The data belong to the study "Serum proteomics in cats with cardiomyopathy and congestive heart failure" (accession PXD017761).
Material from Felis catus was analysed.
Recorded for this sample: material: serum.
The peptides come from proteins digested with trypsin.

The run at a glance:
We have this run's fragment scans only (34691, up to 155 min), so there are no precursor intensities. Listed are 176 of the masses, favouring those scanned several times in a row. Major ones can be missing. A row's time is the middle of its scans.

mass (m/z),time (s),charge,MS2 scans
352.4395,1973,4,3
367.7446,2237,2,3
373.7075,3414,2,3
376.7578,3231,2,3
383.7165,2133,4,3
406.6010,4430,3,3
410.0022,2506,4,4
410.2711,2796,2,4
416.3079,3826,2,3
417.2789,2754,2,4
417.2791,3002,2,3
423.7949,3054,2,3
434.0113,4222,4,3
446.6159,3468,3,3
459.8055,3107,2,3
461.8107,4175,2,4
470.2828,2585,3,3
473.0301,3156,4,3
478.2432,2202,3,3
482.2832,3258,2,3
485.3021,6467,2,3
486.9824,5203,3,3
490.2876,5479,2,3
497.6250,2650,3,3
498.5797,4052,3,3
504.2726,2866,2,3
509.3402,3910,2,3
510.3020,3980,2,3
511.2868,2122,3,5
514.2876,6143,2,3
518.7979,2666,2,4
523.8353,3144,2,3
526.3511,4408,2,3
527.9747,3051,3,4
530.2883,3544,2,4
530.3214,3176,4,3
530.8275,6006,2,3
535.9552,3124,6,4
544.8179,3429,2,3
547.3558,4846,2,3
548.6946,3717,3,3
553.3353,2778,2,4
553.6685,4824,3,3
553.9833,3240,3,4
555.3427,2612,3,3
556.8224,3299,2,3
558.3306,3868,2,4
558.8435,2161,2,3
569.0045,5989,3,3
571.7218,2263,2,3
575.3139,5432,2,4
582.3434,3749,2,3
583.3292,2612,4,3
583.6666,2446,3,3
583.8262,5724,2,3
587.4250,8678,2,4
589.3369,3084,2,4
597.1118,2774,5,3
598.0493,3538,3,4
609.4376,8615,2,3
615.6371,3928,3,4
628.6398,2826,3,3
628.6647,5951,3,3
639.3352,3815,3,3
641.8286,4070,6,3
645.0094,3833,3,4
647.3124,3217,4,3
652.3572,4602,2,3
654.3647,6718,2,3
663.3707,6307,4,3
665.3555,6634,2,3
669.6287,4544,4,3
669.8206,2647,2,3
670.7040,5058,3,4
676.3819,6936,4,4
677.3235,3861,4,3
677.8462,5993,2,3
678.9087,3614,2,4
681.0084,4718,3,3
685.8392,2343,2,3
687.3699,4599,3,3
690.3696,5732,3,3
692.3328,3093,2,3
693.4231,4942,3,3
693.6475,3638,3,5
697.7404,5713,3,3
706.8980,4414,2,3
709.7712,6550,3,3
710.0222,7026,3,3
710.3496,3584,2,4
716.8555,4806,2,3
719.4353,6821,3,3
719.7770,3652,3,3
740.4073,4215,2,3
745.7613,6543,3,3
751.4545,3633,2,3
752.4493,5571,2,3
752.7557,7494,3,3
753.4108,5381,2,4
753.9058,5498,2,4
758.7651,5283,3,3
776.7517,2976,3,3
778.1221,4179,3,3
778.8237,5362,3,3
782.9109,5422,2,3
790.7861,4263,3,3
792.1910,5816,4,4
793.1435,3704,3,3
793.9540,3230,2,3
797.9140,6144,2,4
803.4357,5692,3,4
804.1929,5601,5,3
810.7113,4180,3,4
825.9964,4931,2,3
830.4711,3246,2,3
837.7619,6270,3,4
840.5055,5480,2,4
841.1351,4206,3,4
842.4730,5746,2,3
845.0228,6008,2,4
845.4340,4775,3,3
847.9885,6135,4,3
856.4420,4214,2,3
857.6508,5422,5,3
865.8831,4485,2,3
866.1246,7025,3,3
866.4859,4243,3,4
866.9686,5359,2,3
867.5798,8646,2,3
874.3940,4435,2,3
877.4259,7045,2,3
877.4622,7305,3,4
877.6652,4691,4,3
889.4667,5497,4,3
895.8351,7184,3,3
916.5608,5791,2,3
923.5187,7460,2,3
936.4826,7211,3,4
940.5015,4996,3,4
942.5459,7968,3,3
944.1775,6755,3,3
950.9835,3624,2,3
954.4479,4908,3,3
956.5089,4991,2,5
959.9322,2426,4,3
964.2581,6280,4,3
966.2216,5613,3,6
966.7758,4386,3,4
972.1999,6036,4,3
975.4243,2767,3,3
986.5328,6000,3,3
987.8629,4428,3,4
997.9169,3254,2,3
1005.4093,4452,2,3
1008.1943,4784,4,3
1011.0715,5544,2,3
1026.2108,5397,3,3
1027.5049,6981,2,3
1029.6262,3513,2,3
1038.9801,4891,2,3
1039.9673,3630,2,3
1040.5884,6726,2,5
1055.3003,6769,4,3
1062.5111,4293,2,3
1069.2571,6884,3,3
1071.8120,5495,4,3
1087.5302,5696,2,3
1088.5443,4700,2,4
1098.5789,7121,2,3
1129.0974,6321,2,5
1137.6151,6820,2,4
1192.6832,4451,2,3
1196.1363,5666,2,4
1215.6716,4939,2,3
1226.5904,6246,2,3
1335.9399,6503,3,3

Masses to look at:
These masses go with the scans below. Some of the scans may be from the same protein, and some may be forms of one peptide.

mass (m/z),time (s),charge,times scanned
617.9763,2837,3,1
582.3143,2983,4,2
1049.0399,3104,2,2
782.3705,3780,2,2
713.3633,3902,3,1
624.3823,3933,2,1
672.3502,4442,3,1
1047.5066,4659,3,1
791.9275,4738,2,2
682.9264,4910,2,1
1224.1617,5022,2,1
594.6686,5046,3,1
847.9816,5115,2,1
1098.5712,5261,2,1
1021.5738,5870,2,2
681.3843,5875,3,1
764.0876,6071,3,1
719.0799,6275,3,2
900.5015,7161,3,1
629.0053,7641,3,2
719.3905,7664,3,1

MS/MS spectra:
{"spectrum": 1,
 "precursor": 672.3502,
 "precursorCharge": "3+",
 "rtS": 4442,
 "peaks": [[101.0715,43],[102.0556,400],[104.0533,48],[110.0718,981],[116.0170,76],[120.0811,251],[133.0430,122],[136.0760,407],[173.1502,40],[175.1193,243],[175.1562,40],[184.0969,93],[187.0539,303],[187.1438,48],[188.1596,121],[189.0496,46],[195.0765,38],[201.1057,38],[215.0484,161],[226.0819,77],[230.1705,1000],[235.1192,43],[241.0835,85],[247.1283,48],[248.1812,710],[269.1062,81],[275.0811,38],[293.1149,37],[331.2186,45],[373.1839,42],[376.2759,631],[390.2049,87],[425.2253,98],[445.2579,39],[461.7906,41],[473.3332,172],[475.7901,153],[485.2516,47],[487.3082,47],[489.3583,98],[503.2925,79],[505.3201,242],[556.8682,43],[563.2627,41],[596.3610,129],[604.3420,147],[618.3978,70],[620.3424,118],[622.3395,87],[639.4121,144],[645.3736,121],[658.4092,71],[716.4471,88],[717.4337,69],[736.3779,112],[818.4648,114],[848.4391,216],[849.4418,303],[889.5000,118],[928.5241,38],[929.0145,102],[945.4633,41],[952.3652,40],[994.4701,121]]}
Peptide call: (+229.16)-FSGTNSGNMATLTISGAR at M+1
P(correct): 0.99
Also possible: none found
From: a variant or close relative of Ig lambda variable (A0A291NH97)
Fragment assignments:
* 230.1705 = tag ion
* 120.0811 = Imm-F
* 175.1193 = y1+
* 604.3420 = y6+
* 994.4701 = b8+
* 889.5000 = y9+
* 818.4648 = y8+
* 736.3779 = b5+
* 622.3395 = b4+
* 390.2049 = y4+
* 503.2925 = y5+
* 717.4337 = y7+
* 104.0533 = Imm-M
* 373.1839 = y4-NH3+
* 445.2579 = y9++

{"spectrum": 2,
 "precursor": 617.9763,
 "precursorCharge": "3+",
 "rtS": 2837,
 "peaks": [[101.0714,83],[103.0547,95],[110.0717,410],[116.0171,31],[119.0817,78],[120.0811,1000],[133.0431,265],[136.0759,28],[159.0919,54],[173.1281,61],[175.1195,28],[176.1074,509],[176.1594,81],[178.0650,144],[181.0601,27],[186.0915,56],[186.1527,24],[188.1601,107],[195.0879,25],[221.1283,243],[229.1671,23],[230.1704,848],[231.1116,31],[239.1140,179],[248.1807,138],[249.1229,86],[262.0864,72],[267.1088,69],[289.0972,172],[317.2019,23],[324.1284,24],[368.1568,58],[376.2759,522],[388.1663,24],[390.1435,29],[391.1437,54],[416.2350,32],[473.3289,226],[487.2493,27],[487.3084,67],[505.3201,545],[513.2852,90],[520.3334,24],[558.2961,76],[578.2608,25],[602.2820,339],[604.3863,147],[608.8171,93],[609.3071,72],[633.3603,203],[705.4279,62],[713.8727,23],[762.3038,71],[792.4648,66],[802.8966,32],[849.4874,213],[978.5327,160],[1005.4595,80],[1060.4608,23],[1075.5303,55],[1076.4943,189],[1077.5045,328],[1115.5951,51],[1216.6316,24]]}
Peptide call: FTC(+57.02)QVTHEGSTVEK(+229.16)
P(correct): 0.99
Also possible: none found
From: Ig-like domain-containing protein (A0ABI7XRN6)
Fragment assignments:
* 120.0811 = Imm-F
* 230.1704 = tag ion
* 505.3201 = y2+
* 376.2759 = y1+
* 110.0717 = Imm-H
* 133.0431 = Imm-C(cam)
* 221.1283 = a2+
* 849.4874 = y6+
* 239.1140 = internal-TH
* 289.0972 = internal-C(+57.02)Q
* 978.5327 = y7+
* 604.3863 = y3+
* 608.8171 = y9++
* 249.1229 = b2+
* 101.0714 = Imm-Q
* 558.2961 = y8++
* 262.0864 = internal-TC(+57.02)
* 267.1088 = internal-HE
* 487.3084 = y2-H2O+
* 792.4648 = y5+
* 705.4279 = y4+
* 368.1568 = internal-THE
* 391.1437 = b3-H2O+
* 1115.5951 = y8+
* 416.2350 = y6-H2O++
* 231.1116 = b2-H2O+
* 390.1435 = internal-TC(+57.02)Q
* 324.1284 = internal-HEG
* 1216.6316 = y9+
* 388.1663 = internal-C(+57.02)QV
* 713.8727 = y11-NH3++
* 1060.4608 = b9+

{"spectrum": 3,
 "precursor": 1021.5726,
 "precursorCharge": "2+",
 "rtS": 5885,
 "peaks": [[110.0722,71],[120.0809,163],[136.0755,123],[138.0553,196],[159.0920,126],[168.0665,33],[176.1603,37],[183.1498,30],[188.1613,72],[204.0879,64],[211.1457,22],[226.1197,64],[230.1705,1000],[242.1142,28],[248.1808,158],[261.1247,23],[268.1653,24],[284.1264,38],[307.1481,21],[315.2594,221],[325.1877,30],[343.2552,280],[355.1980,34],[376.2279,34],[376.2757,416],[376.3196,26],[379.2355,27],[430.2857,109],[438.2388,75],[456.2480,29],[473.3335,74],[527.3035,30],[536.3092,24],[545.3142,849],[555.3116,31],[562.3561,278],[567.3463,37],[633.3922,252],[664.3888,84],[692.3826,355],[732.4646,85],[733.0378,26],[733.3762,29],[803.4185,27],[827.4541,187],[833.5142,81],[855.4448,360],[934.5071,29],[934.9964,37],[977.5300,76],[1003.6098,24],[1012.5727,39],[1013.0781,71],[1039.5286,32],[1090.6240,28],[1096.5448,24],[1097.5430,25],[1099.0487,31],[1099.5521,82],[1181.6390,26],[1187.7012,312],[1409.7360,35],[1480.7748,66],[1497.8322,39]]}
Peptide call: (+229.16)-ISDFYPSGLTVAWK(+229.16)
P(correct): 0.99
Also possible: none found
From: Ig-like domain-containing protein (A0ABI7XRN6)
Fragment assignments:
* 230.1705 = tag ion
* 545.3142 = b3+
* 376.2757 = y1+
* 855.4448 = b5+
* 692.3826 = b4+
* 1187.7012 = y9+
* 343.2552 = b1+
* 562.3561 = y2+
* 633.3922 = y3+
* 315.2594 = a1+
* 827.4541 = a5+
* 120.0809 = Imm-F
* 159.0920 = Imm-W
* 136.0755 = Imm-Y
* 430.2857 = b2+
* 732.4646 = y4+
* 664.3888 = a4+
* 833.5142 = y5+
* 1013.0781 = prec-H2O++ iso1
* 1480.7748 = b12+
* 1497.8322 = y11+
* 1012.5727 = prec-H2O++
* 1409.7360 = b11+
* 355.1980 = internal-PSGL
* 1039.5286 = b7+
* 555.3116 = internal-PSGLTV
* 527.3035 = b3-H2O+
* 456.2480 = internal-PSGLT
* 242.1142 = internal-PSG
* 1097.5430 = b8+ iso1
* 1003.6098 = y7+
* 1096.5448 = b8+
* 261.1247 = internal-YP

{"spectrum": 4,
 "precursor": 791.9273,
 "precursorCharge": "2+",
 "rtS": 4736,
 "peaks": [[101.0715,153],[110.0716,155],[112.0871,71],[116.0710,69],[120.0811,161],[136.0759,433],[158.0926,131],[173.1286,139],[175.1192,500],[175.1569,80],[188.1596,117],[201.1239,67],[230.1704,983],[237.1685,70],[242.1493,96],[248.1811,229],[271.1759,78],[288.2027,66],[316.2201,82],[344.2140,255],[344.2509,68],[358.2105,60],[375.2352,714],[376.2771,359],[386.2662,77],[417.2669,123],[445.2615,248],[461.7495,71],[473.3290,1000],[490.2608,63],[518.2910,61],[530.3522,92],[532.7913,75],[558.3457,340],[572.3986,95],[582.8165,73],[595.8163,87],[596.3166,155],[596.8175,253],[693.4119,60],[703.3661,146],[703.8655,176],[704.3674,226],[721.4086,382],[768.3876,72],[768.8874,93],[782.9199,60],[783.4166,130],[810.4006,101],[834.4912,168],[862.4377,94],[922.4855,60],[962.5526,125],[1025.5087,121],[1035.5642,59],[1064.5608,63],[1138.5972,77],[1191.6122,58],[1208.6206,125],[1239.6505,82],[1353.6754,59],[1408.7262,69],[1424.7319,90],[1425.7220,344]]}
Peptide call: (+229.16)-NTLYLQMDSLR
P(correct): 0.99
Also possible: none found
From: IgH variable region (A0A291NGU8)
Fragment assignments:
* 230.1704 = tag ion
* 375.2352 = y3+
* 175.1192 = y1+
* 136.0759 = Imm-Y
* 721.4086 = b4+
* 558.3457 = b3+
* 344.2140 = b1+
* 445.2615 = b2+
* 834.4912 = b5+
* 101.0715 = Imm-Q
* 173.1286 = internal-SL-CO
* 158.0926 = y1-NH3+
* 783.4166 = prec-NH3++
* 1208.6206 = b8+
* 962.5526 = b6+
* 417.2669 = a2+
* 1025.5087 = y8+
* 242.1493 = internal-LQ
* 862.4377 = y7+
* 530.3522 = a3+
* 1239.6505 = y10+
* 316.2201 = a1+
* 271.1759 = y2-NH3+
* 1138.5972 = y9+
* 112.0871 = Imm-R-NH3
* 1408.7262 = b10+
* 201.1239 = internal-SL
* 288.2027 = y2+
* 490.2608 = y4+
* 358.2105 = y3-NH3+
* 693.4119 = a4+
* 782.9199 = prec-H2O++

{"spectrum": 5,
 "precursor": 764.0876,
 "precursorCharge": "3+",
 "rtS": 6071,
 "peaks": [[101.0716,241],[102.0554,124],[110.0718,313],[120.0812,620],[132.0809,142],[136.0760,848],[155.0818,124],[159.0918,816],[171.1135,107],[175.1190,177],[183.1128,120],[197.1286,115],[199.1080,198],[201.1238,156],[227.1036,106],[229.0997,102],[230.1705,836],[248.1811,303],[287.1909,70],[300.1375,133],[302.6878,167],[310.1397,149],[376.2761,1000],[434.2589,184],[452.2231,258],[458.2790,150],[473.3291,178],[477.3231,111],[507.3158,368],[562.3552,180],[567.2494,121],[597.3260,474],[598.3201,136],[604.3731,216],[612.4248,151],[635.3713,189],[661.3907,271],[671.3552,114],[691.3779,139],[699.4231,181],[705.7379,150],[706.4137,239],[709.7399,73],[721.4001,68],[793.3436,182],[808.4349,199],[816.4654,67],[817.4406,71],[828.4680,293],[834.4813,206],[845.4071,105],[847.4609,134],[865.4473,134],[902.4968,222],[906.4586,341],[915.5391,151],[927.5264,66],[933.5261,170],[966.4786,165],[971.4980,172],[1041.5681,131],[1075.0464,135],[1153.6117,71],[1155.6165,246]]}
Peptide call: not identified

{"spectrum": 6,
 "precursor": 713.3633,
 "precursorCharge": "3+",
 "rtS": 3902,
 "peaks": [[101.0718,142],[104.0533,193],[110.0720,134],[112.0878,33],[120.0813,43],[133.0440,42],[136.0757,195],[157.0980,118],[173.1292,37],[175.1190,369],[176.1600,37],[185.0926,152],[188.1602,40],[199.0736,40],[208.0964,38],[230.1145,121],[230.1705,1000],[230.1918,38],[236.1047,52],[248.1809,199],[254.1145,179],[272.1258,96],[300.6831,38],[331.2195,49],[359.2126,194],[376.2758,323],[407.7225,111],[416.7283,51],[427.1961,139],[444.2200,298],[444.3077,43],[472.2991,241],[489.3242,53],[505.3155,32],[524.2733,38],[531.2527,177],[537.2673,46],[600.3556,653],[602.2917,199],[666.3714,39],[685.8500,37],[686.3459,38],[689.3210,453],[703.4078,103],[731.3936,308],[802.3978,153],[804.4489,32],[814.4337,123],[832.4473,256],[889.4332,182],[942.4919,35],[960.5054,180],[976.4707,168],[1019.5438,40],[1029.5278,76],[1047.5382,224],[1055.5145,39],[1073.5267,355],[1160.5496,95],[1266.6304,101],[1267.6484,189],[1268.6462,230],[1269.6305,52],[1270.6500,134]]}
Peptide call: (+229.16)-EIQMTQSP(+15.99)SSLSASPGDR at M+2
P(correct): 0.90
Also possible: none found
From: Ig-like domain-containing protein (A0ABI7VYA7)
Fragment assignments:
* 230.1705 = tag ion
* 600.3556 = b3+
* 689.3210 = y7+
* 175.1190 = y1+
* 731.3936 = b4+
* 444.2200 = y4+
* 832.4473 = b5+
* 472.2991 = b2+
* 1047.5382 = b7+
* 602.2917 = y6+
* 359.2126 = b1+
* 104.0533 = Imm-M
* 889.4332 = y9+
* 960.5054 = b6+
* 531.2527 = y5+
* 976.4707 = y10+
* 802.3978 = y8+
* 185.0926 = internal-SP
* 101.0718 = Imm-Q
* 427.1961 = y4-NH3+
* 814.4337 = b5-H2O+
* 230.1145 = internal-TQ
* 157.0980 = internal-SP-CO
* 1029.5278 = b7-H2O+
* 331.2195 = a1+
* 444.3077 = a2+
* 1019.5438 = a7+
* 942.4919 = b6-H2O+
* 112.0878 = Imm-R-NH3
* 804.4489 = a5+

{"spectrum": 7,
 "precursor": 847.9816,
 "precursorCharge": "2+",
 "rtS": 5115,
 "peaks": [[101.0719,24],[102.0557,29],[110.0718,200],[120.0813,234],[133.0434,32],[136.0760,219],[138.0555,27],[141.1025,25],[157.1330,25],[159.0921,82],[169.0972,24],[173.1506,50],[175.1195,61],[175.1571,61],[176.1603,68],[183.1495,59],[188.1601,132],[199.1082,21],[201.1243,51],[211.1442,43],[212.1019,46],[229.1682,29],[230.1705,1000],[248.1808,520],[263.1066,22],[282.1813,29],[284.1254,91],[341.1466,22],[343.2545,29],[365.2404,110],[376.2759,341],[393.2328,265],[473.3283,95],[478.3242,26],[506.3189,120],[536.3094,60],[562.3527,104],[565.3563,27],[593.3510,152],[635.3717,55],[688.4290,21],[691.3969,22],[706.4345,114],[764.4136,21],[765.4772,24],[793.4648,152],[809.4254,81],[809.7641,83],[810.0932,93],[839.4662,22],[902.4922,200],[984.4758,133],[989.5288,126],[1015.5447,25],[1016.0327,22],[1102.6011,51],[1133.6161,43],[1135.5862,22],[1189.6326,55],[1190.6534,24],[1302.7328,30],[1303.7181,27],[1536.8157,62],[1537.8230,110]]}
Peptide call: (+229.16)-YLSLSPNEWK(+229.16)
P(correct): 0.99
Also possible: none found
From: Ig-like domain-containing protein (A0ABI7XRN6)
Fragment assignments:
* 230.1705 = tag ion
* 376.2759 = y1+
* 393.2328 = b1+
* 136.0760 = Imm-Y
* 902.4922 = y5+
* 593.3510 = b3+
* 793.4648 = b5+
* 989.5288 = y6+
* 506.3189 = b2+
* 706.4345 = b4+
* 365.2404 = a1+
* 562.3527 = y2+
* 159.0921 = Imm-W
* 1189.6326 = y8+
* 1102.6011 = y7+
* 1133.6161 = b8+
* 1302.7328 = y9+
* 102.0557 = Imm-E
* 565.3563 = a3+
* 478.3242 = a2+
* 691.3969 = y3+
* 341.1466 = internal-PNE
* 839.4662 = prec-NH3++
* 688.4290 = b4-H2O+

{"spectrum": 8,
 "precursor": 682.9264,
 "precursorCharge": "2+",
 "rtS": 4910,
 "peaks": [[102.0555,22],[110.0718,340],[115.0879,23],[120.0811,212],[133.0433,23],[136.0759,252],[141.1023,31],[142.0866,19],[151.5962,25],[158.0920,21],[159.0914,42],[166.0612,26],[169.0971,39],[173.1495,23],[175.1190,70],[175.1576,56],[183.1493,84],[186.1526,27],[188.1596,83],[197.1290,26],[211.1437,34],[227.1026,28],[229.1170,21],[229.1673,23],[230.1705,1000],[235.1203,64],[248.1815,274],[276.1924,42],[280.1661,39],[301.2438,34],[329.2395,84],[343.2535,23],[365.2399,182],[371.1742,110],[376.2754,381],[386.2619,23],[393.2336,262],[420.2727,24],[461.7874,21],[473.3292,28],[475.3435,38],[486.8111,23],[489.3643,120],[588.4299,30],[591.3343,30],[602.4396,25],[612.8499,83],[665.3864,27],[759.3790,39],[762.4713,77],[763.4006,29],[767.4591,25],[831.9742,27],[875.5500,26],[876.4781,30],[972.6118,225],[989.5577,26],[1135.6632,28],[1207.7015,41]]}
Peptide call: (+229.16)-YPLC(+57.02)IIK(+229.16)
P(correct): 0.90
Also possible: none found
From: Sushi domain-containing protein (F13B, A0ABI7W620)
Fragment assignments:
* 230.1705 = tag ion
* 376.2754 = y1+
* 393.2336 = b1+
* 136.0759 = Imm-Y
* 972.6118 = y6+
* 365.2399 = a1+
* 489.3643 = y2+
* 371.1742 = internal-PLC(+57.02)
* 762.4713 = y4+
* 876.4781 = b5+
* 763.4006 = b4+
* 989.5577 = b6+
* 875.5500 = y5+
* 602.4396 = y3+
* 133.0433 = Imm-C(cam)
* 486.8111 = y6++

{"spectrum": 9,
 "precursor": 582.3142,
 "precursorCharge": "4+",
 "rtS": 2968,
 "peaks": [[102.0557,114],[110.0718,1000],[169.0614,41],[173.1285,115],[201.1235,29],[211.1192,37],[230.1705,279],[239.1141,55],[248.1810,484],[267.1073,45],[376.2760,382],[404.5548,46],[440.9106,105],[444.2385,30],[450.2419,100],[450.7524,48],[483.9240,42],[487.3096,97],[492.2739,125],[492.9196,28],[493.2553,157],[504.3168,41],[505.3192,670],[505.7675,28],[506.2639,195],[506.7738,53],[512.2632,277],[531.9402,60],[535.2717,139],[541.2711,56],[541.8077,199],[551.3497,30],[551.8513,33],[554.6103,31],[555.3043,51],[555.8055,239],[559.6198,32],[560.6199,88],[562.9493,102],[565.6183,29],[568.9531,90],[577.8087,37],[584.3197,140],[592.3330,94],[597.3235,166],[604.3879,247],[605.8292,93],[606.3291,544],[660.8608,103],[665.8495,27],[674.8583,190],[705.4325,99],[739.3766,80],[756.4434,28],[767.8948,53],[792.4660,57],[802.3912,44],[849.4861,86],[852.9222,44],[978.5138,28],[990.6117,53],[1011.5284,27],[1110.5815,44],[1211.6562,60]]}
Peptide call: (+229.16)-SRFTC(+57.02)QVTHEGSTVEK(+229.16) at M+2
P(correct): 0.90
Also possible: none found
From: Ig-like domain-containing protein (A0ABI7XRN6)
Fragment assignments:
* 110.0718 = Imm-H
* 505.3192 = y2+
* 376.2760 = y1+
* 230.1705 = tag ion
* 604.3879 = y3+
* 535.2717 = y12+++
* 102.0557 = Imm-E
* 705.4325 = y4+
* 487.3096 = y2-H2O+
* 568.9531 = y13+++
* 849.4861 = y6+
* 792.4660 = y5+
* 802.3912 = y12++
* 852.9222 = y13++

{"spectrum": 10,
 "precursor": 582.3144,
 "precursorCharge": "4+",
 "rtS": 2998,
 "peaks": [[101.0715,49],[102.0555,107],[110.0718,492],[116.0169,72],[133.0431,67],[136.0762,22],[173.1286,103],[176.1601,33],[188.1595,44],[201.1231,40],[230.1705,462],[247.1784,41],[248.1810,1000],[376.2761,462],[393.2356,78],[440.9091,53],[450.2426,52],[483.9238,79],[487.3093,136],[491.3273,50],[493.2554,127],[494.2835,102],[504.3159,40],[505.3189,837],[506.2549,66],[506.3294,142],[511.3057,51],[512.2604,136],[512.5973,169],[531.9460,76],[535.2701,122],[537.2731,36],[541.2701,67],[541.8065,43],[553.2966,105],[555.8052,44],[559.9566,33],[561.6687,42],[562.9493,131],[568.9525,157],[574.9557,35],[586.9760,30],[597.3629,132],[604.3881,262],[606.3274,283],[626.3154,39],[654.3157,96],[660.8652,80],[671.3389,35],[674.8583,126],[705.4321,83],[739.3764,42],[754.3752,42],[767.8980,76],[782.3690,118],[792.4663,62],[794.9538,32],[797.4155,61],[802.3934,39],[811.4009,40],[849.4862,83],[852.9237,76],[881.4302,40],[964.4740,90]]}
Peptide call: (+229.16)-SRFTC(+57.02)QVTHEGSTVEK(+229.16) at M+2
P(correct): 0.90
Also possible: none found
From: Ig-like domain-containing protein (A0ABI7XRN6)
Fragment assignments:
* 505.3189 = y2+
* 110.0718 = Imm-H
* 376.2761 = y1+
* 230.1705 = tag ion
* 604.3881 = y3+
* 568.9525 = y13+++
* 487.3093 = y2-H2O+
* 535.2701 = y12+++
* 102.0555 = Imm-E
* 849.4862 = y6+
* 705.4321 = y4+
* 852.9237 = y13++
* 133.0431 = Imm-C(cam)
* 792.4663 = y5+
* 101.0715 = Imm-Q
* 802.3934 = y12++

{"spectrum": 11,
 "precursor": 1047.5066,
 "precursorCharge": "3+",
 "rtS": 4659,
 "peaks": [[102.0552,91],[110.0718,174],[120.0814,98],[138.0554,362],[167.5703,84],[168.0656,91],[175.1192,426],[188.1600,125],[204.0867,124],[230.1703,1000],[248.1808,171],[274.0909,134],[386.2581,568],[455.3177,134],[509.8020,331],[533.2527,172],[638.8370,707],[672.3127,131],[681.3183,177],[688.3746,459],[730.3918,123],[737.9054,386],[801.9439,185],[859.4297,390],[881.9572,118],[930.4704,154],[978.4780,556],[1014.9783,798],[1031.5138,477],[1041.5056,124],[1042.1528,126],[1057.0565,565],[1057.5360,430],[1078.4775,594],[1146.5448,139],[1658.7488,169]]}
Peptide call: (+229.16)-TTGGK(+229.16)DEEVVQC(+57.02)LADGWSSQPTC(+57.02)R at M+1
P(correct): 0.85
Also possible: none found
From: Sushi domain-containing protein (F13B, A0ABI7W620)
Fragment assignments:
* 230.1703 = tag ion
* 638.8370 = b8++
* 1078.4775 = y9+
* 1031.5138 = b15++
* 688.3746 = b9++
* 175.1192 = y1+
* 737.9054 = b10++
* 509.8020 = b6++
* 801.9439 = b11++
* 533.2527 = y4+
* 1041.5056 = prec-NH3+++
* 881.9572 = b12++
* 102.0552 = Imm-E

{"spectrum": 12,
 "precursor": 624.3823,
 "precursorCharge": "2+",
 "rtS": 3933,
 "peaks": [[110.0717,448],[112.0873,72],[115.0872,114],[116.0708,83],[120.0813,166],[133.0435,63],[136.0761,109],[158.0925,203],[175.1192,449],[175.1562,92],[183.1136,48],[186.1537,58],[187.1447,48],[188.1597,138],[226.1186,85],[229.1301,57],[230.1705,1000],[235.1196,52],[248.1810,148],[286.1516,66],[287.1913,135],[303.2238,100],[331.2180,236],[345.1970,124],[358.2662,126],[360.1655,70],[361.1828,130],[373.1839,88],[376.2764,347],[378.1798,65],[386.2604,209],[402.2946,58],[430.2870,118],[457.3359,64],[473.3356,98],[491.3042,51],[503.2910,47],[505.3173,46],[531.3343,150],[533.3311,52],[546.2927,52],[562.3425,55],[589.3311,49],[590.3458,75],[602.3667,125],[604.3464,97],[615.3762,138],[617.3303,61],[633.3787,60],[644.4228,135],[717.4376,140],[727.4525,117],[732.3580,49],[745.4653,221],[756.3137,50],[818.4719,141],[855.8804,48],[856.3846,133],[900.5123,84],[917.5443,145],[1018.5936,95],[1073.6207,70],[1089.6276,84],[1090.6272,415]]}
Peptide call: (+229.16)-TVTLTISGAR
P(correct): 0.99
Also possible: none found
From: Ig lambda variable (A0A291NH97)
Fragment assignments:
* 230.1705 = tag ion
* 175.1192 = y1+
* 331.2180 = b1+
* 745.4653 = b5+
* 158.0925 = y1-NH3+
* 531.3343 = b3+
* 917.5443 = y9+
* 818.4719 = y8+
* 615.3762 = prec-H2O++
* 644.4228 = b4+
* 430.2870 = b2+
* 727.4525 = b5-H2O+
* 303.2238 = a1+
* 604.3464 = y6+
* 373.1839 = y4-NH3+
* 900.5123 = y9-NH3+
* 112.0873 = Imm-R-NH3
* 286.1516 = y3-NH3+
* 402.2946 = a2+
* 229.1301 = y2-NH3+
* 503.2910 = y5+

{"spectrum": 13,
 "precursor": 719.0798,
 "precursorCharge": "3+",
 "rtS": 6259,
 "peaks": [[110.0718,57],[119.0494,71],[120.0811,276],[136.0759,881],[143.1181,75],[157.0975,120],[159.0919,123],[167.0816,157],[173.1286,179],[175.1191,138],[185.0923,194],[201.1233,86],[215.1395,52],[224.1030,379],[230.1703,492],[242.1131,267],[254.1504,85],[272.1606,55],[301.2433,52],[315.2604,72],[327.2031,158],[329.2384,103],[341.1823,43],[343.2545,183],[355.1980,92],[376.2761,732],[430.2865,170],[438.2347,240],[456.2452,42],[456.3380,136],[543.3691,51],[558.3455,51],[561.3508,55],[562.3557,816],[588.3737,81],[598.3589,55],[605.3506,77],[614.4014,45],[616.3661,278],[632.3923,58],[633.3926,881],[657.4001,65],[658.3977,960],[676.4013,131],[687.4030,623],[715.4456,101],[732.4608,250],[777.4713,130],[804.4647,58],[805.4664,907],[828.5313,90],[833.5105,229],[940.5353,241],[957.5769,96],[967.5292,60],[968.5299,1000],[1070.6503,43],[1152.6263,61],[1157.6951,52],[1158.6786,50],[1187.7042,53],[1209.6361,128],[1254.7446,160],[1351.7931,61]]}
Against scan 3, the neutral mass is about 113.09 Da heavier. Shared peaks include scan 3's b1+, y1+, y2+, y3+, y4+, y5+ and y9+. Moved by the same mass: that scan's b2+ to 543.3691 (b3+ here), b3+ to 658.3977 (b4+ here), b4+ to 805.4664 (b5+ here), b5+ to 968.5299 (b6+ here), b8+ to 1209.6361 (b9+ here).
Peptide call: (+229.16)-LISDFYPSGLTVAWK(+229.16)
P(correct): 0.99
Also possible: none found
From: Ig-like domain-containing protein (A0ABI7XRN6)
Fragment assignments:
* 968.5299 = b6+
* 658.3977 = b4+
* 805.4664 = b5+
* 136.0759 = Imm-Y
* 633.3926 = y3+
* 562.3557 = y2+
* 376.2761 = y1+
* 230.1703 = tag ion
* 224.1030 = internal-PSG-H2O
* 616.3661 = y3-NH3+
* 120.0811 = Imm-F
* 242.1131 = internal-PSG
* 732.4608 = y4+
* 940.5353 = a6+
* 833.5105 = y5+
* 185.0923 = internal-PS
* 343.2545 = b1+
* 173.1286 = internal-IS-CO
* 167.0816 = internal-PS-H2O
* 456.3380 = b2+
* 777.4713 = a5+
* 1209.6361 = b9+
* 159.0919 = Imm-W
* 157.0975 = internal-PS-CO
* 355.1980 = internal-PSGL
* 201.1233 = internal-IS
* 254.1504 = internal-GLT-H2O
* 315.2604 = a1+
* 272.1606 = internal-GLT
* 1187.7042 = y9+
* 215.1395 = internal-LT
* 543.3691 = b3+
* 456.2452 = internal-PSGLT

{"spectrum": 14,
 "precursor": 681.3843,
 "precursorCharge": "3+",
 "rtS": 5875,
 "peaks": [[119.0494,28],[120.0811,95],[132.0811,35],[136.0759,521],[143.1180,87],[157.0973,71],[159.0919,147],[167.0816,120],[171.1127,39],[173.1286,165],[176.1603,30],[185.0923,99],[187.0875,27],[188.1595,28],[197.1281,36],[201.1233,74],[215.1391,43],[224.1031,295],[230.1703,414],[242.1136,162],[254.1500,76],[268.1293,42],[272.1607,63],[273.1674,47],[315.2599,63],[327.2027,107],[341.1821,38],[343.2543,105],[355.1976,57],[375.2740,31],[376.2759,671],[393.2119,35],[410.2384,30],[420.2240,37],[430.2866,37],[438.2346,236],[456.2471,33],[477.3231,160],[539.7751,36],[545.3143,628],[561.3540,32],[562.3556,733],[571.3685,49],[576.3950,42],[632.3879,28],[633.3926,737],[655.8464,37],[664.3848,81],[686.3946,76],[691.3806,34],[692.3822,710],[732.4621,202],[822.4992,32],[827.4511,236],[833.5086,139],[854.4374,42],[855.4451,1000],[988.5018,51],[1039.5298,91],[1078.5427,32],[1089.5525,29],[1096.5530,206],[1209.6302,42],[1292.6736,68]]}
The same neutral mass as scan 3, in a different charge state and at about the same time. Recurring here: scan 3's b5+, b7+, b8+, y1+, y2+, y3+, y4+ and y5+.
Peptide call: (+229.16)-ISDFYPSGLTVAWK(+229.16)
P(correct): 0.99
Also possible: none found
From: Ig-like domain-containing protein (A0ABI7XRN6)
Fragment assignments:
* 855.4451 = b5+
* 633.3926 = y3+
* 562.3556 = y2+
* 692.3822 = b4+
* 376.2759 = y1+
* 545.3143 = b3+
* 136.0759 = Imm-Y
* 230.1703 = tag ion
* 224.1031 = internal-PSG-H2O
* 827.4511 = a5+
* 1096.5530 = b8+
* 732.4621 = y4+
* 173.1286 = internal-TV-CO
* 242.1136 = internal-PSG
* 159.0919 = Imm-W
* 833.5086 = y5+
* 167.0816 = internal-PS-H2O
* 343.2543 = b1+
* 185.0923 = internal-PS
* 120.0811 = Imm-F
* 1039.5298 = b7+
* 143.1180 = internal-GL-CO
* 664.3848 = a4+
* 254.1500 = internal-GLT-H2O
* 201.1233 = internal-TV
* 157.0973 = internal-PS-CO
* 1292.6736 = b10-H2O+
* 315.2599 = a1+
* 272.1607 = internal-GLT
* 355.1976 = internal-PSGL
* 273.1674 = y2-NH3++
* 215.1391 = internal-LT
* 1209.6302 = b9+
* 171.1127 = internal-GL
* 430.2866 = b2+
* 197.1281 = internal-LT-H2O
* 456.2471 = internal-PSGLT
* 1078.5427 = b8-H2O+

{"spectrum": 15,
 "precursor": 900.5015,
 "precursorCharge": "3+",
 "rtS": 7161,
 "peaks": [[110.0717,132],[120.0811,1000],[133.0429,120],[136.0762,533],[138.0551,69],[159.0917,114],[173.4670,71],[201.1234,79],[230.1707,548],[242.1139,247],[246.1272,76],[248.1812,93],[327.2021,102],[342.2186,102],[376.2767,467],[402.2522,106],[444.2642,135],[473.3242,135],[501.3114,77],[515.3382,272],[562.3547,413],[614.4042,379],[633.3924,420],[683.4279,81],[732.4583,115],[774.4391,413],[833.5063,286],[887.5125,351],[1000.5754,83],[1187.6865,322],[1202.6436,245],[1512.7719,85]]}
Against scan 13, the neutral mass is about 544.27 Da heavier. Shared peaks include that scan's y1+, y2+, y3+, y4+, y5+ and y9+. Moved by the same mass: that scan's b1+ to 887.5125 (b6+ here), b4+ to 1202.6436 (b9+ here), b6+ to 1512.7719 (b11+ here).
Peptide call: (+229.16)-ATLVC(+57.02)LISDFYPSGLTVAWK(+229.16)
P(correct): 0.99
Also possible: none found
From: Ig-like domain-containing protein (A0ABI7XRN6)
Fragment assignments:
* 120.0811 = Imm-F
* 230.1707 = tag ion
* 136.0762 = Imm-Y
* 376.2767 = y1+
* 633.3924 = y3+
* 774.4391 = b5+
* 562.3547 = y2+
* 614.4042 = b4+
* 887.5125 = b6+
* 1187.6865 = y9+
* 833.5063 = y5+
* 515.3382 = b3+
* 242.1139 = internal-PSG
* 1202.6436 = b9+
* 133.0429 = Imm-C(cam)
* 732.4583 = y4+
* 159.0917 = Imm-W
* 402.2522 = b2+
* 1512.7719 = b11+
* 201.1234 = internal-IS

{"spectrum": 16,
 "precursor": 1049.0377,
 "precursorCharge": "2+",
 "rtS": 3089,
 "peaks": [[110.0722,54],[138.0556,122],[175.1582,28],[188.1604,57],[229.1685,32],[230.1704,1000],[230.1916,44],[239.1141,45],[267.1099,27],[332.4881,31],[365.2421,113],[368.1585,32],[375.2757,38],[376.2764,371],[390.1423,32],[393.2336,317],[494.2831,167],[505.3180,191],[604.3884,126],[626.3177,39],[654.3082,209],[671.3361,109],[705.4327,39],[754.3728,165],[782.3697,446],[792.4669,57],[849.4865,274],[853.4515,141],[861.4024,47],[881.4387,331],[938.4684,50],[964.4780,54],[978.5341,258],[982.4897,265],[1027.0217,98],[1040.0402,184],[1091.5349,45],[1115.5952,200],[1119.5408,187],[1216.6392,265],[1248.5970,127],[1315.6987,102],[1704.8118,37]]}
Peptide call: (+229.16)-YTC(+57.02)QVTHEGSTVEK(+229.16)
P(correct): 0.99
Also possible: none found
From: a variant or close relative of Ig-like domain-containing protein (A0ABI7XRN6)
Fragment assignments:
* 230.1704 = tag ion
* 782.3697 = b4+
* 376.2764 = y1+
* 881.4387 = b5+
* 393.2336 = b1+
* 849.4865 = y6+
* 1216.6392 = y9+
* 982.4897 = b6+
* 978.5341 = y7+
* 654.3082 = b3+
* 1115.5952 = y8+
* 505.3180 = y2+
* 1119.5408 = b7+
* 1040.0402 = prec-H2O++
* 494.2831 = b2+
* 754.3728 = a4+
* 1248.5970 = b8+
* 604.3884 = y3+
* 365.2421 = a1+
* 1315.6987 = y10+
* 792.4669 = y5+
* 110.0722 = Imm-H
* 964.4780 = b6-H2O+
* 861.4024 = b13++
* 239.1141 = internal-TH
* 626.3177 = a3+
* 705.4327 = y4+
* 390.1423 = internal-TC(+57.02)Q
* 368.1585 = internal-THE
* 267.1099 = internal-HE

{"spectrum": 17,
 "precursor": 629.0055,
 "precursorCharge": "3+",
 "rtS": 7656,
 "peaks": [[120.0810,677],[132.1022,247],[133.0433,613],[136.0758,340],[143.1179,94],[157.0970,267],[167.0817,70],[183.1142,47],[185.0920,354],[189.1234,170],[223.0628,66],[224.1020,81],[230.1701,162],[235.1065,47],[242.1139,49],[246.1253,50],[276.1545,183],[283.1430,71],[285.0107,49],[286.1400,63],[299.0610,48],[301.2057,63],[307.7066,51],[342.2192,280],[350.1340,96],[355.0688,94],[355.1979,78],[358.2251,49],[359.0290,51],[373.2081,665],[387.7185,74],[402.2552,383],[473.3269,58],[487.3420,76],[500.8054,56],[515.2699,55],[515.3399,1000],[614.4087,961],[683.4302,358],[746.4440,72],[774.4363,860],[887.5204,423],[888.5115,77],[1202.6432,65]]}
Compared with scan 15, the neutral mass is about 814.49 Da lighter. Shared peaks include scan 15's b2+, b3+, b4+, b5+ and b6+. Shifted by that mass: scan 15's y9+ to 373.2081 (y4+ here).
Peptide call: (+229.16)-ATLVC(+57.02)LISDFYPSGL
P(correct): 0.99
Also possible: none found
From: Ig-like domain-containing protein (A0ABI7XRN6)
Fragment assignments:
* 515.3399 = b3+
* 614.4087 = b4+
* 774.4363 = b5+
* 120.0810 = Imm-F
* 373.2081 = y4+
* 133.0433 = Imm-C(cam)
* 887.5204 = b6+
* 402.2552 = b2+
* 185.0920 = internal-PS
* 136.0758 = Imm-Y
* 157.0970 = internal-PS-CO
* 132.1022 = y1+
* 276.1545 = y3+
* 189.1234 = y2+
* 230.1701 = tag ion
* 350.1340 = internal-SDF
* 224.1020 = internal-PSG-H2O
* 355.1979 = y4-H2O+
* 487.3420 = a3+
* 746.4440 = a5+
* 167.0817 = internal-PS-H2O
* 301.2057 = b1+
* 242.1139 = internal-PSG

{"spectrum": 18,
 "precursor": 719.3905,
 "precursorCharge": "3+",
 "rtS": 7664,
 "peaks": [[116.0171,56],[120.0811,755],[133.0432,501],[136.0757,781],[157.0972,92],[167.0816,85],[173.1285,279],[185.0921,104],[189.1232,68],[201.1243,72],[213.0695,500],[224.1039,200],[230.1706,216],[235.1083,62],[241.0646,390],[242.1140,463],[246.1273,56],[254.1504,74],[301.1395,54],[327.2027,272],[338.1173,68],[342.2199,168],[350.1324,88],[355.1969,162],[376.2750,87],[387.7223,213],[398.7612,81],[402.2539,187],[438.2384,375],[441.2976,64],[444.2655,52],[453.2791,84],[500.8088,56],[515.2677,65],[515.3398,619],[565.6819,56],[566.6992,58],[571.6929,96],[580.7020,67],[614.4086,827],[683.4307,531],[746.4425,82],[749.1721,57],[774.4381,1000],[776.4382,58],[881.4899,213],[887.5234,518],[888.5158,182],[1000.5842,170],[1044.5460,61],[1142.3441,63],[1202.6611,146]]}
Against scan 17, the neutral mass is about 271.15 Da heavier. Recurring here: that scan's b2+, b3+, b4+, b5+ and b6+.
Peptide call: (+229.16)-ATLVC(+57.02)LISDFYPSGLTVA
P(correct): 0.90
Also possible: none found
From: Ig-like domain-containing protein (A0ABI7XRN6)
Fragment assignments:
* 774.4381 = b5+
* 614.4086 = b4+
* 136.0757 = Imm-Y
* 120.0811 = Imm-F
* 515.3398 = b3+
* 887.5234 = b6+
* 133.0432 = Imm-C(cam)
* 242.1140 = internal-PSG
* 173.1285 = internal-IS-CO
* 230.1706 = tag ion
* 224.1039 = internal-PSG-H2O
* 402.2539 = b2+
* 355.1969 = internal-PSGL
* 1202.6611 = b9+
* 185.0921 = internal-PS
* 157.0972 = internal-PS-CO
* 350.1324 = internal-SDF
* 167.0816 = internal-PS-H2O
* 746.4425 = a5+
* 201.1243 = internal-IS
* 189.1232 = y2+

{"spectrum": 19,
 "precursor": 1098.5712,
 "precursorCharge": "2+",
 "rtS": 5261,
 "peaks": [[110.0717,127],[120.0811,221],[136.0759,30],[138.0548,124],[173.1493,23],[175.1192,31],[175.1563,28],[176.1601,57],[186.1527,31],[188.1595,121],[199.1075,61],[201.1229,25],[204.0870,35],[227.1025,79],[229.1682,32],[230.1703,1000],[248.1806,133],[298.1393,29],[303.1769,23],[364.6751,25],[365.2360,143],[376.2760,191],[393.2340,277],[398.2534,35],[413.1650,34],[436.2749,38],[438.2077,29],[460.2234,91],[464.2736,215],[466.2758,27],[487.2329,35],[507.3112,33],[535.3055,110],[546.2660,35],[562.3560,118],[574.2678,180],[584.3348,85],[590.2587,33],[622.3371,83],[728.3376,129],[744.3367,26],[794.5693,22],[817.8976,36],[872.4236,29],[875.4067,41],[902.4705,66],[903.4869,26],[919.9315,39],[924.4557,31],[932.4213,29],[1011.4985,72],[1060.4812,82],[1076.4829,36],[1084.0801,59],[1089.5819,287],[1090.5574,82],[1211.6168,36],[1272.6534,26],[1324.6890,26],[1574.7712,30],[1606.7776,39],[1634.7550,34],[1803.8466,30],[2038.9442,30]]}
Against scan 7, this peptide measures about 501.18 Da heavier. Recurring here: scan 7's b1+, y1+ and y2+.
Peptide call: (+229.16)-YAASSYLSLSPNEWK(+229.16), carrying a sodium ion in place of a proton (+21.982 Da) at an undetermined site
P(correct): 0.90
Also possible: none found
From: Ig-like domain-containing protein (A0ABI7XRN6)
Fragment assignments:
* 230.1703 = tag ion
* 1089.5819 = prec-H2O++
* 393.2340 = b1+
* 464.2736 = b2+
* 376.2760 = y1+
* 365.2360 = a1+
* 562.3560 = y2+
* 535.3055 = b3+
* 622.3371 = b4+
* 1011.4985 = y6+
* 902.4705 = y14++
* 1606.7776 = a13+
* 436.2749 = a2+
* 1211.6168 = y8+
* 1634.7550 = b13+
* 507.3112 = a3+
* 1803.8466 = b14-NH3+
* 136.0759 = Imm-Y
* 872.4236 = b6+
* 1272.6534 = b10+
* 1324.6890 = y9+

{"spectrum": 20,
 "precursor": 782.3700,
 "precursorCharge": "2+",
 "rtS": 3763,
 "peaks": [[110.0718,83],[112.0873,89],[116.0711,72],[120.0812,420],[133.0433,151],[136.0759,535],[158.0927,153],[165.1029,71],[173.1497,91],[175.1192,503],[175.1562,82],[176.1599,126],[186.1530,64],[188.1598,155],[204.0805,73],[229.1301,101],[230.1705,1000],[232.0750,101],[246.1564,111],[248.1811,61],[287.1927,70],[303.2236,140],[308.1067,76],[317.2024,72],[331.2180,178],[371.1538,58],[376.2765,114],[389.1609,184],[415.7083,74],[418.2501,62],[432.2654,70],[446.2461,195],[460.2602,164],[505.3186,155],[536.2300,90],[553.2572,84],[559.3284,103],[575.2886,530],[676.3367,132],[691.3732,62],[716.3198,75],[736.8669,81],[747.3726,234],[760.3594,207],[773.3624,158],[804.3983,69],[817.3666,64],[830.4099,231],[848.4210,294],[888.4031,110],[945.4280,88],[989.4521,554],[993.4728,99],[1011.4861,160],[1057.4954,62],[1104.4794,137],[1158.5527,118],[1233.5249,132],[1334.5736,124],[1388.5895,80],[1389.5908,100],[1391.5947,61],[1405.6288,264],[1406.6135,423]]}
Peptide call: (+229.16)-TEDTATYFC(+57.02)AR
P(correct): 0.99
Also possible: none found
From: IgH variable region (A0A291NGU8)
Fragment assignments:
* 230.1705 = tag ion
* 989.4521 = y8+
* 136.0759 = Imm-Y
* 575.2886 = b3+
* 175.1192 = y1+
* 120.0812 = Imm-F
* 848.4210 = b6+
* 747.3726 = b5+
* 830.4099 = b6-H2O+
* 389.1609 = y3-NH3+
* 331.2180 = b1+
* 460.2602 = b2+
* 1011.4861 = b7+
* 773.3624 = prec-H2O++
* 158.0927 = y1-NH3+
* 133.0433 = Imm-C(cam)
* 303.2236 = a1+
* 1104.4794 = y9+
* 1233.5249 = y10+
* 676.3367 = b4+
* 1158.5527 = b8+
* 246.1564 = y2+
* 888.4031 = y7+
* 232.0750 = internal-C(+57.02)A
* 229.1301 = y2-NH3+
* 993.4728 = b7-H2O+
* 536.2300 = y4-NH3+
* 112.0873 = Imm-R-NH3
* 553.2572 = y4+
* 308.1067 = internal-FC(+57.02)
* 716.3198 = y5+
* 204.0805 = internal-C(+57.02)A-CO
* 432.2654 = a2+
* 817.3666 = y6+

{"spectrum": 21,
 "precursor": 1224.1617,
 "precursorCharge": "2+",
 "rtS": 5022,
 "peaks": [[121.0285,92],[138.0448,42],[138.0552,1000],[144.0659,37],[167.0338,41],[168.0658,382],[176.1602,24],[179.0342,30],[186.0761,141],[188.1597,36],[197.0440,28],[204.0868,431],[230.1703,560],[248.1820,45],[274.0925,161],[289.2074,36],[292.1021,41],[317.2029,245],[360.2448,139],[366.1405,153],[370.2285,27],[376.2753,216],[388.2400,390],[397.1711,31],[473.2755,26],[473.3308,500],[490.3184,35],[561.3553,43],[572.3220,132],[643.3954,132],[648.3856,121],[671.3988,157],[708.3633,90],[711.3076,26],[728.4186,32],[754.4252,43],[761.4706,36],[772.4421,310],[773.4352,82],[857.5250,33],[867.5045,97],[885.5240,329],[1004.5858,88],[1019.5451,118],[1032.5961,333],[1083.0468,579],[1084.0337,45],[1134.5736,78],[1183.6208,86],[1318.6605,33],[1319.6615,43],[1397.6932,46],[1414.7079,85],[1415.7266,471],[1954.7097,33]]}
Peptide call: (+229.16)-SAPSVTLFPPSN(+0.98)EELSANK(+229.16)
P(correct): 0.98
Also possible: none found
From: Ig-like domain-containing protein (A0ABI7XRN6)
Fragment assignments:
* 230.1703 = tag ion
* 1415.7266 = y11+
* 388.2400 = b2+
* 1032.5961 = b8+
* 885.5240 = b7+
* 772.4421 = b6+
* 317.2029 = b1+
* 376.2753 = y1+
* 671.3988 = b5+
* 360.2448 = a2+
* 643.3954 = a5+
* 572.3220 = b4+
* 648.3856 = y4+
* 1019.5451 = y7+
* 867.5045 = b7-H2O+
* 708.3633 = y11++
* 1134.5736 = y8+
* 1397.6932 = y11-H2O+
* 1319.6615 = y10+ iso1
* 561.3553 = y3+
* 754.4252 = b6-H2O+
* 761.4706 = y5+
* 289.2074 = a1+
* 490.3184 = y2+
* 857.5250 = a7+
* 1318.6605 = y10+
* 397.1711 = internal-PPSN(+0.98)
* 370.2285 = b2-H2O+

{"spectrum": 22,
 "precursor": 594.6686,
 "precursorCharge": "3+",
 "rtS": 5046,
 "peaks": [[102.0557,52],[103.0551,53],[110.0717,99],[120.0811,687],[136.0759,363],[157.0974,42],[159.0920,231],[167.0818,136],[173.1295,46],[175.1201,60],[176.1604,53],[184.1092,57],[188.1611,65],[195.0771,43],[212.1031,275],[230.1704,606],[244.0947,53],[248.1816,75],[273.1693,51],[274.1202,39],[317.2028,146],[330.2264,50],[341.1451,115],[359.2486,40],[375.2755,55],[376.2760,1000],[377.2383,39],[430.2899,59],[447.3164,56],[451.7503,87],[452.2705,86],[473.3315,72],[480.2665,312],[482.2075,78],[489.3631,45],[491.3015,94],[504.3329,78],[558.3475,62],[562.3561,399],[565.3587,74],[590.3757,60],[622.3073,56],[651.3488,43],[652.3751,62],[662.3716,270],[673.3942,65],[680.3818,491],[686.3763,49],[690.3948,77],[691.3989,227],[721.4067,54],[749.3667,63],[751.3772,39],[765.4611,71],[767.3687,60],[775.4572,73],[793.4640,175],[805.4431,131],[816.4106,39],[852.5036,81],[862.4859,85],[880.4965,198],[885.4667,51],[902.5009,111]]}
Compared with scan 7, this peptide measures about 87.04 Da heavier. The peaks in common include that scan's y1+, y2+, y3+ and y5+. Shifted by that mass: scan 7's b1+ to 480.2665 (b2+ here), b3+ to 680.3818 (b4+ here), b4+ to 793.4640 (b5+ here), b5+ to 880.4965 (b6+ here).
Peptide call: (+229.16)-SYLSLSPNEWK(+229.16)
P(correct): 0.99
Also possible: none found
From: Ig-like domain-containing protein (A0ABI7XRN6)
Fragment assignments:
* 376.2760 = y1+
* 230.1704 = tag ion
* 680.3818 = b4+
* 562.3561 = y2+
* 136.0759 = Imm-Y
* 480.2665 = b2+
* 212.1031 = internal-PN
* 662.3716 = b4-H2O+
* 159.0920 = Imm-W
* 691.3989 = y3+
* 880.4965 = b6+
* 793.4640 = b5+
* 317.2028 = b1+
* 805.4431 = y4+
* 341.1451 = internal-PNE
* 902.5009 = y5+
* 451.7503 = y5++
* 452.2705 = a2+
* 862.4859 = b6-H2O+
* 852.5036 = a6+
* 565.3587 = a3+
* 775.4572 = b5-H2O+
* 673.3942 = y3-H2O+
* 184.1092 = internal-PN-CO
* 244.0947 = internal-NE
* 102.0557 = Imm-E
* 885.4667 = y5-NH3+
* 273.1693 = y2-NH3++
* 359.2486 = y1-NH3+

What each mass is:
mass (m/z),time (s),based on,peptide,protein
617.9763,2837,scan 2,FTC(+57.02)QVTHEGSTVEK(+229.16),Ig-like domain-containing protein (A0ABI7XRN6)
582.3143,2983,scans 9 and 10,(+229.16)-SRFTC(+57.02)QVTHEGSTVEK(+229.16) at M+2,Ig-like domain-containing protein (A0ABI7XRN6)
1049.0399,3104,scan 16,(+229.16)-YTC(+57.02)QVTHEGSTVEK(+229.16),a variant or close relative of Ig-like domain-containing protein (A0ABI7XRN6)
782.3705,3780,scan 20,(+229.16)-TEDTATYFC(+57.02)AR,IgH variable region (A0A291NGU8)
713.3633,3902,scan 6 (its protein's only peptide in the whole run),(+229.16)-EIQMTQSP(+15.99)SSLSASPGDR at M+2,Ig-like domain-containing protein (A0ABI7VYA7) (rests on one peptide)
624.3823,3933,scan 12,(+229.16)-TVTLTISGAR,Ig lambda variable (A0A291NH97)
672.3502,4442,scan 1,(+229.16)-FSGTNSGNMATLTISGAR at M+1,a variant or close relative of Ig lambda variable (A0A291NH97)
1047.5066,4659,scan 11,(+229.16)-TTGGK(+229.16)DEEVVQC(+57.02)LADGWSSQPTC(+57.02)R at M+1,F13B
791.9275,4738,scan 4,(+229.16)-NTLYLQMDSLR,IgH variable region (A0A291NGU8)
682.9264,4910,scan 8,(+229.16)-YPLC(+57.02)IIK(+229.16),F13B
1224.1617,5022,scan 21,(+229.16)-SAPSVTLFPPSN(+0.98)EELSANK(+229.16),Ig-like domain-containing protein (A0ABI7XRN6)
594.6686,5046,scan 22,(+229.16)-SYLSLSPNEWK(+229.16),Ig-like domain-containing protein (A0ABI7XRN6)
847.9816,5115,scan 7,(+229.16)-YLSLSPNEWK(+229.16),Ig-like domain-containing protein (A0ABI7XRN6)
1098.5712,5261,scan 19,"(+229.16)-YAASSYLSLSPNEWK(+229.16) plus a sodium ion in place of a proton (+21.982 Da), site not determined",Ig-like domain-containing protein (A0ABI7XRN6)
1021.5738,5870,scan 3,(+229.16)-ISDFYPSGLTVAWK(+229.16),Ig-like domain-containing protein (A0ABI7XRN6)
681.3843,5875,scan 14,(+229.16)-ISDFYPSGLTVAWK(+229.16),Ig-like domain-containing protein (A0ABI7XRN6)
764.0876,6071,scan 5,unknown,-
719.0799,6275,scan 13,(+229.16)-LISDFYPSGLTVAWK(+229.16),Ig-like domain-containing protein (A0ABI7XRN6)
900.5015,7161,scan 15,(+229.16)-ATLVC(+57.02)LISDFYPSGLTVAWK(+229.16),Ig-like domain-containing protein (A0ABI7XRN6)
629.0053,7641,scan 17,(+229.16)-ATLVC(+57.02)LISDFYPSGL,Ig-like domain-containing protein (A0ABI7XRN6)
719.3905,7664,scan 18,(+229.16)-ATLVC(+57.02)LISDFYPSGLTVA,Ig-like domain-containing protein (A0ABI7XRN6)

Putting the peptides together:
- Scans 1 and 12: 2 peptides of Ig lambda variable (A0A291NH97) or of its close relatives.
- Scans 2, 3, 7, 9, 10, 13, 14, 15, 16, 17, 18, 19, 21 and 22: 12 peptides of Ig-like domain-containing protein (A0ABI7XRN6) or of its close relatives.
- Scans 4 and 20: 2 peptides of IgH variable region (A0A291NGU8). These scans cover residues 96-117 of its 164 residues.
- Scans 8 and 11: 2 peptides of Sushi domain-containing protein (F13B, A0ABI7W620). These scans cover residues 124-147 and 512-518 of its 661 residues.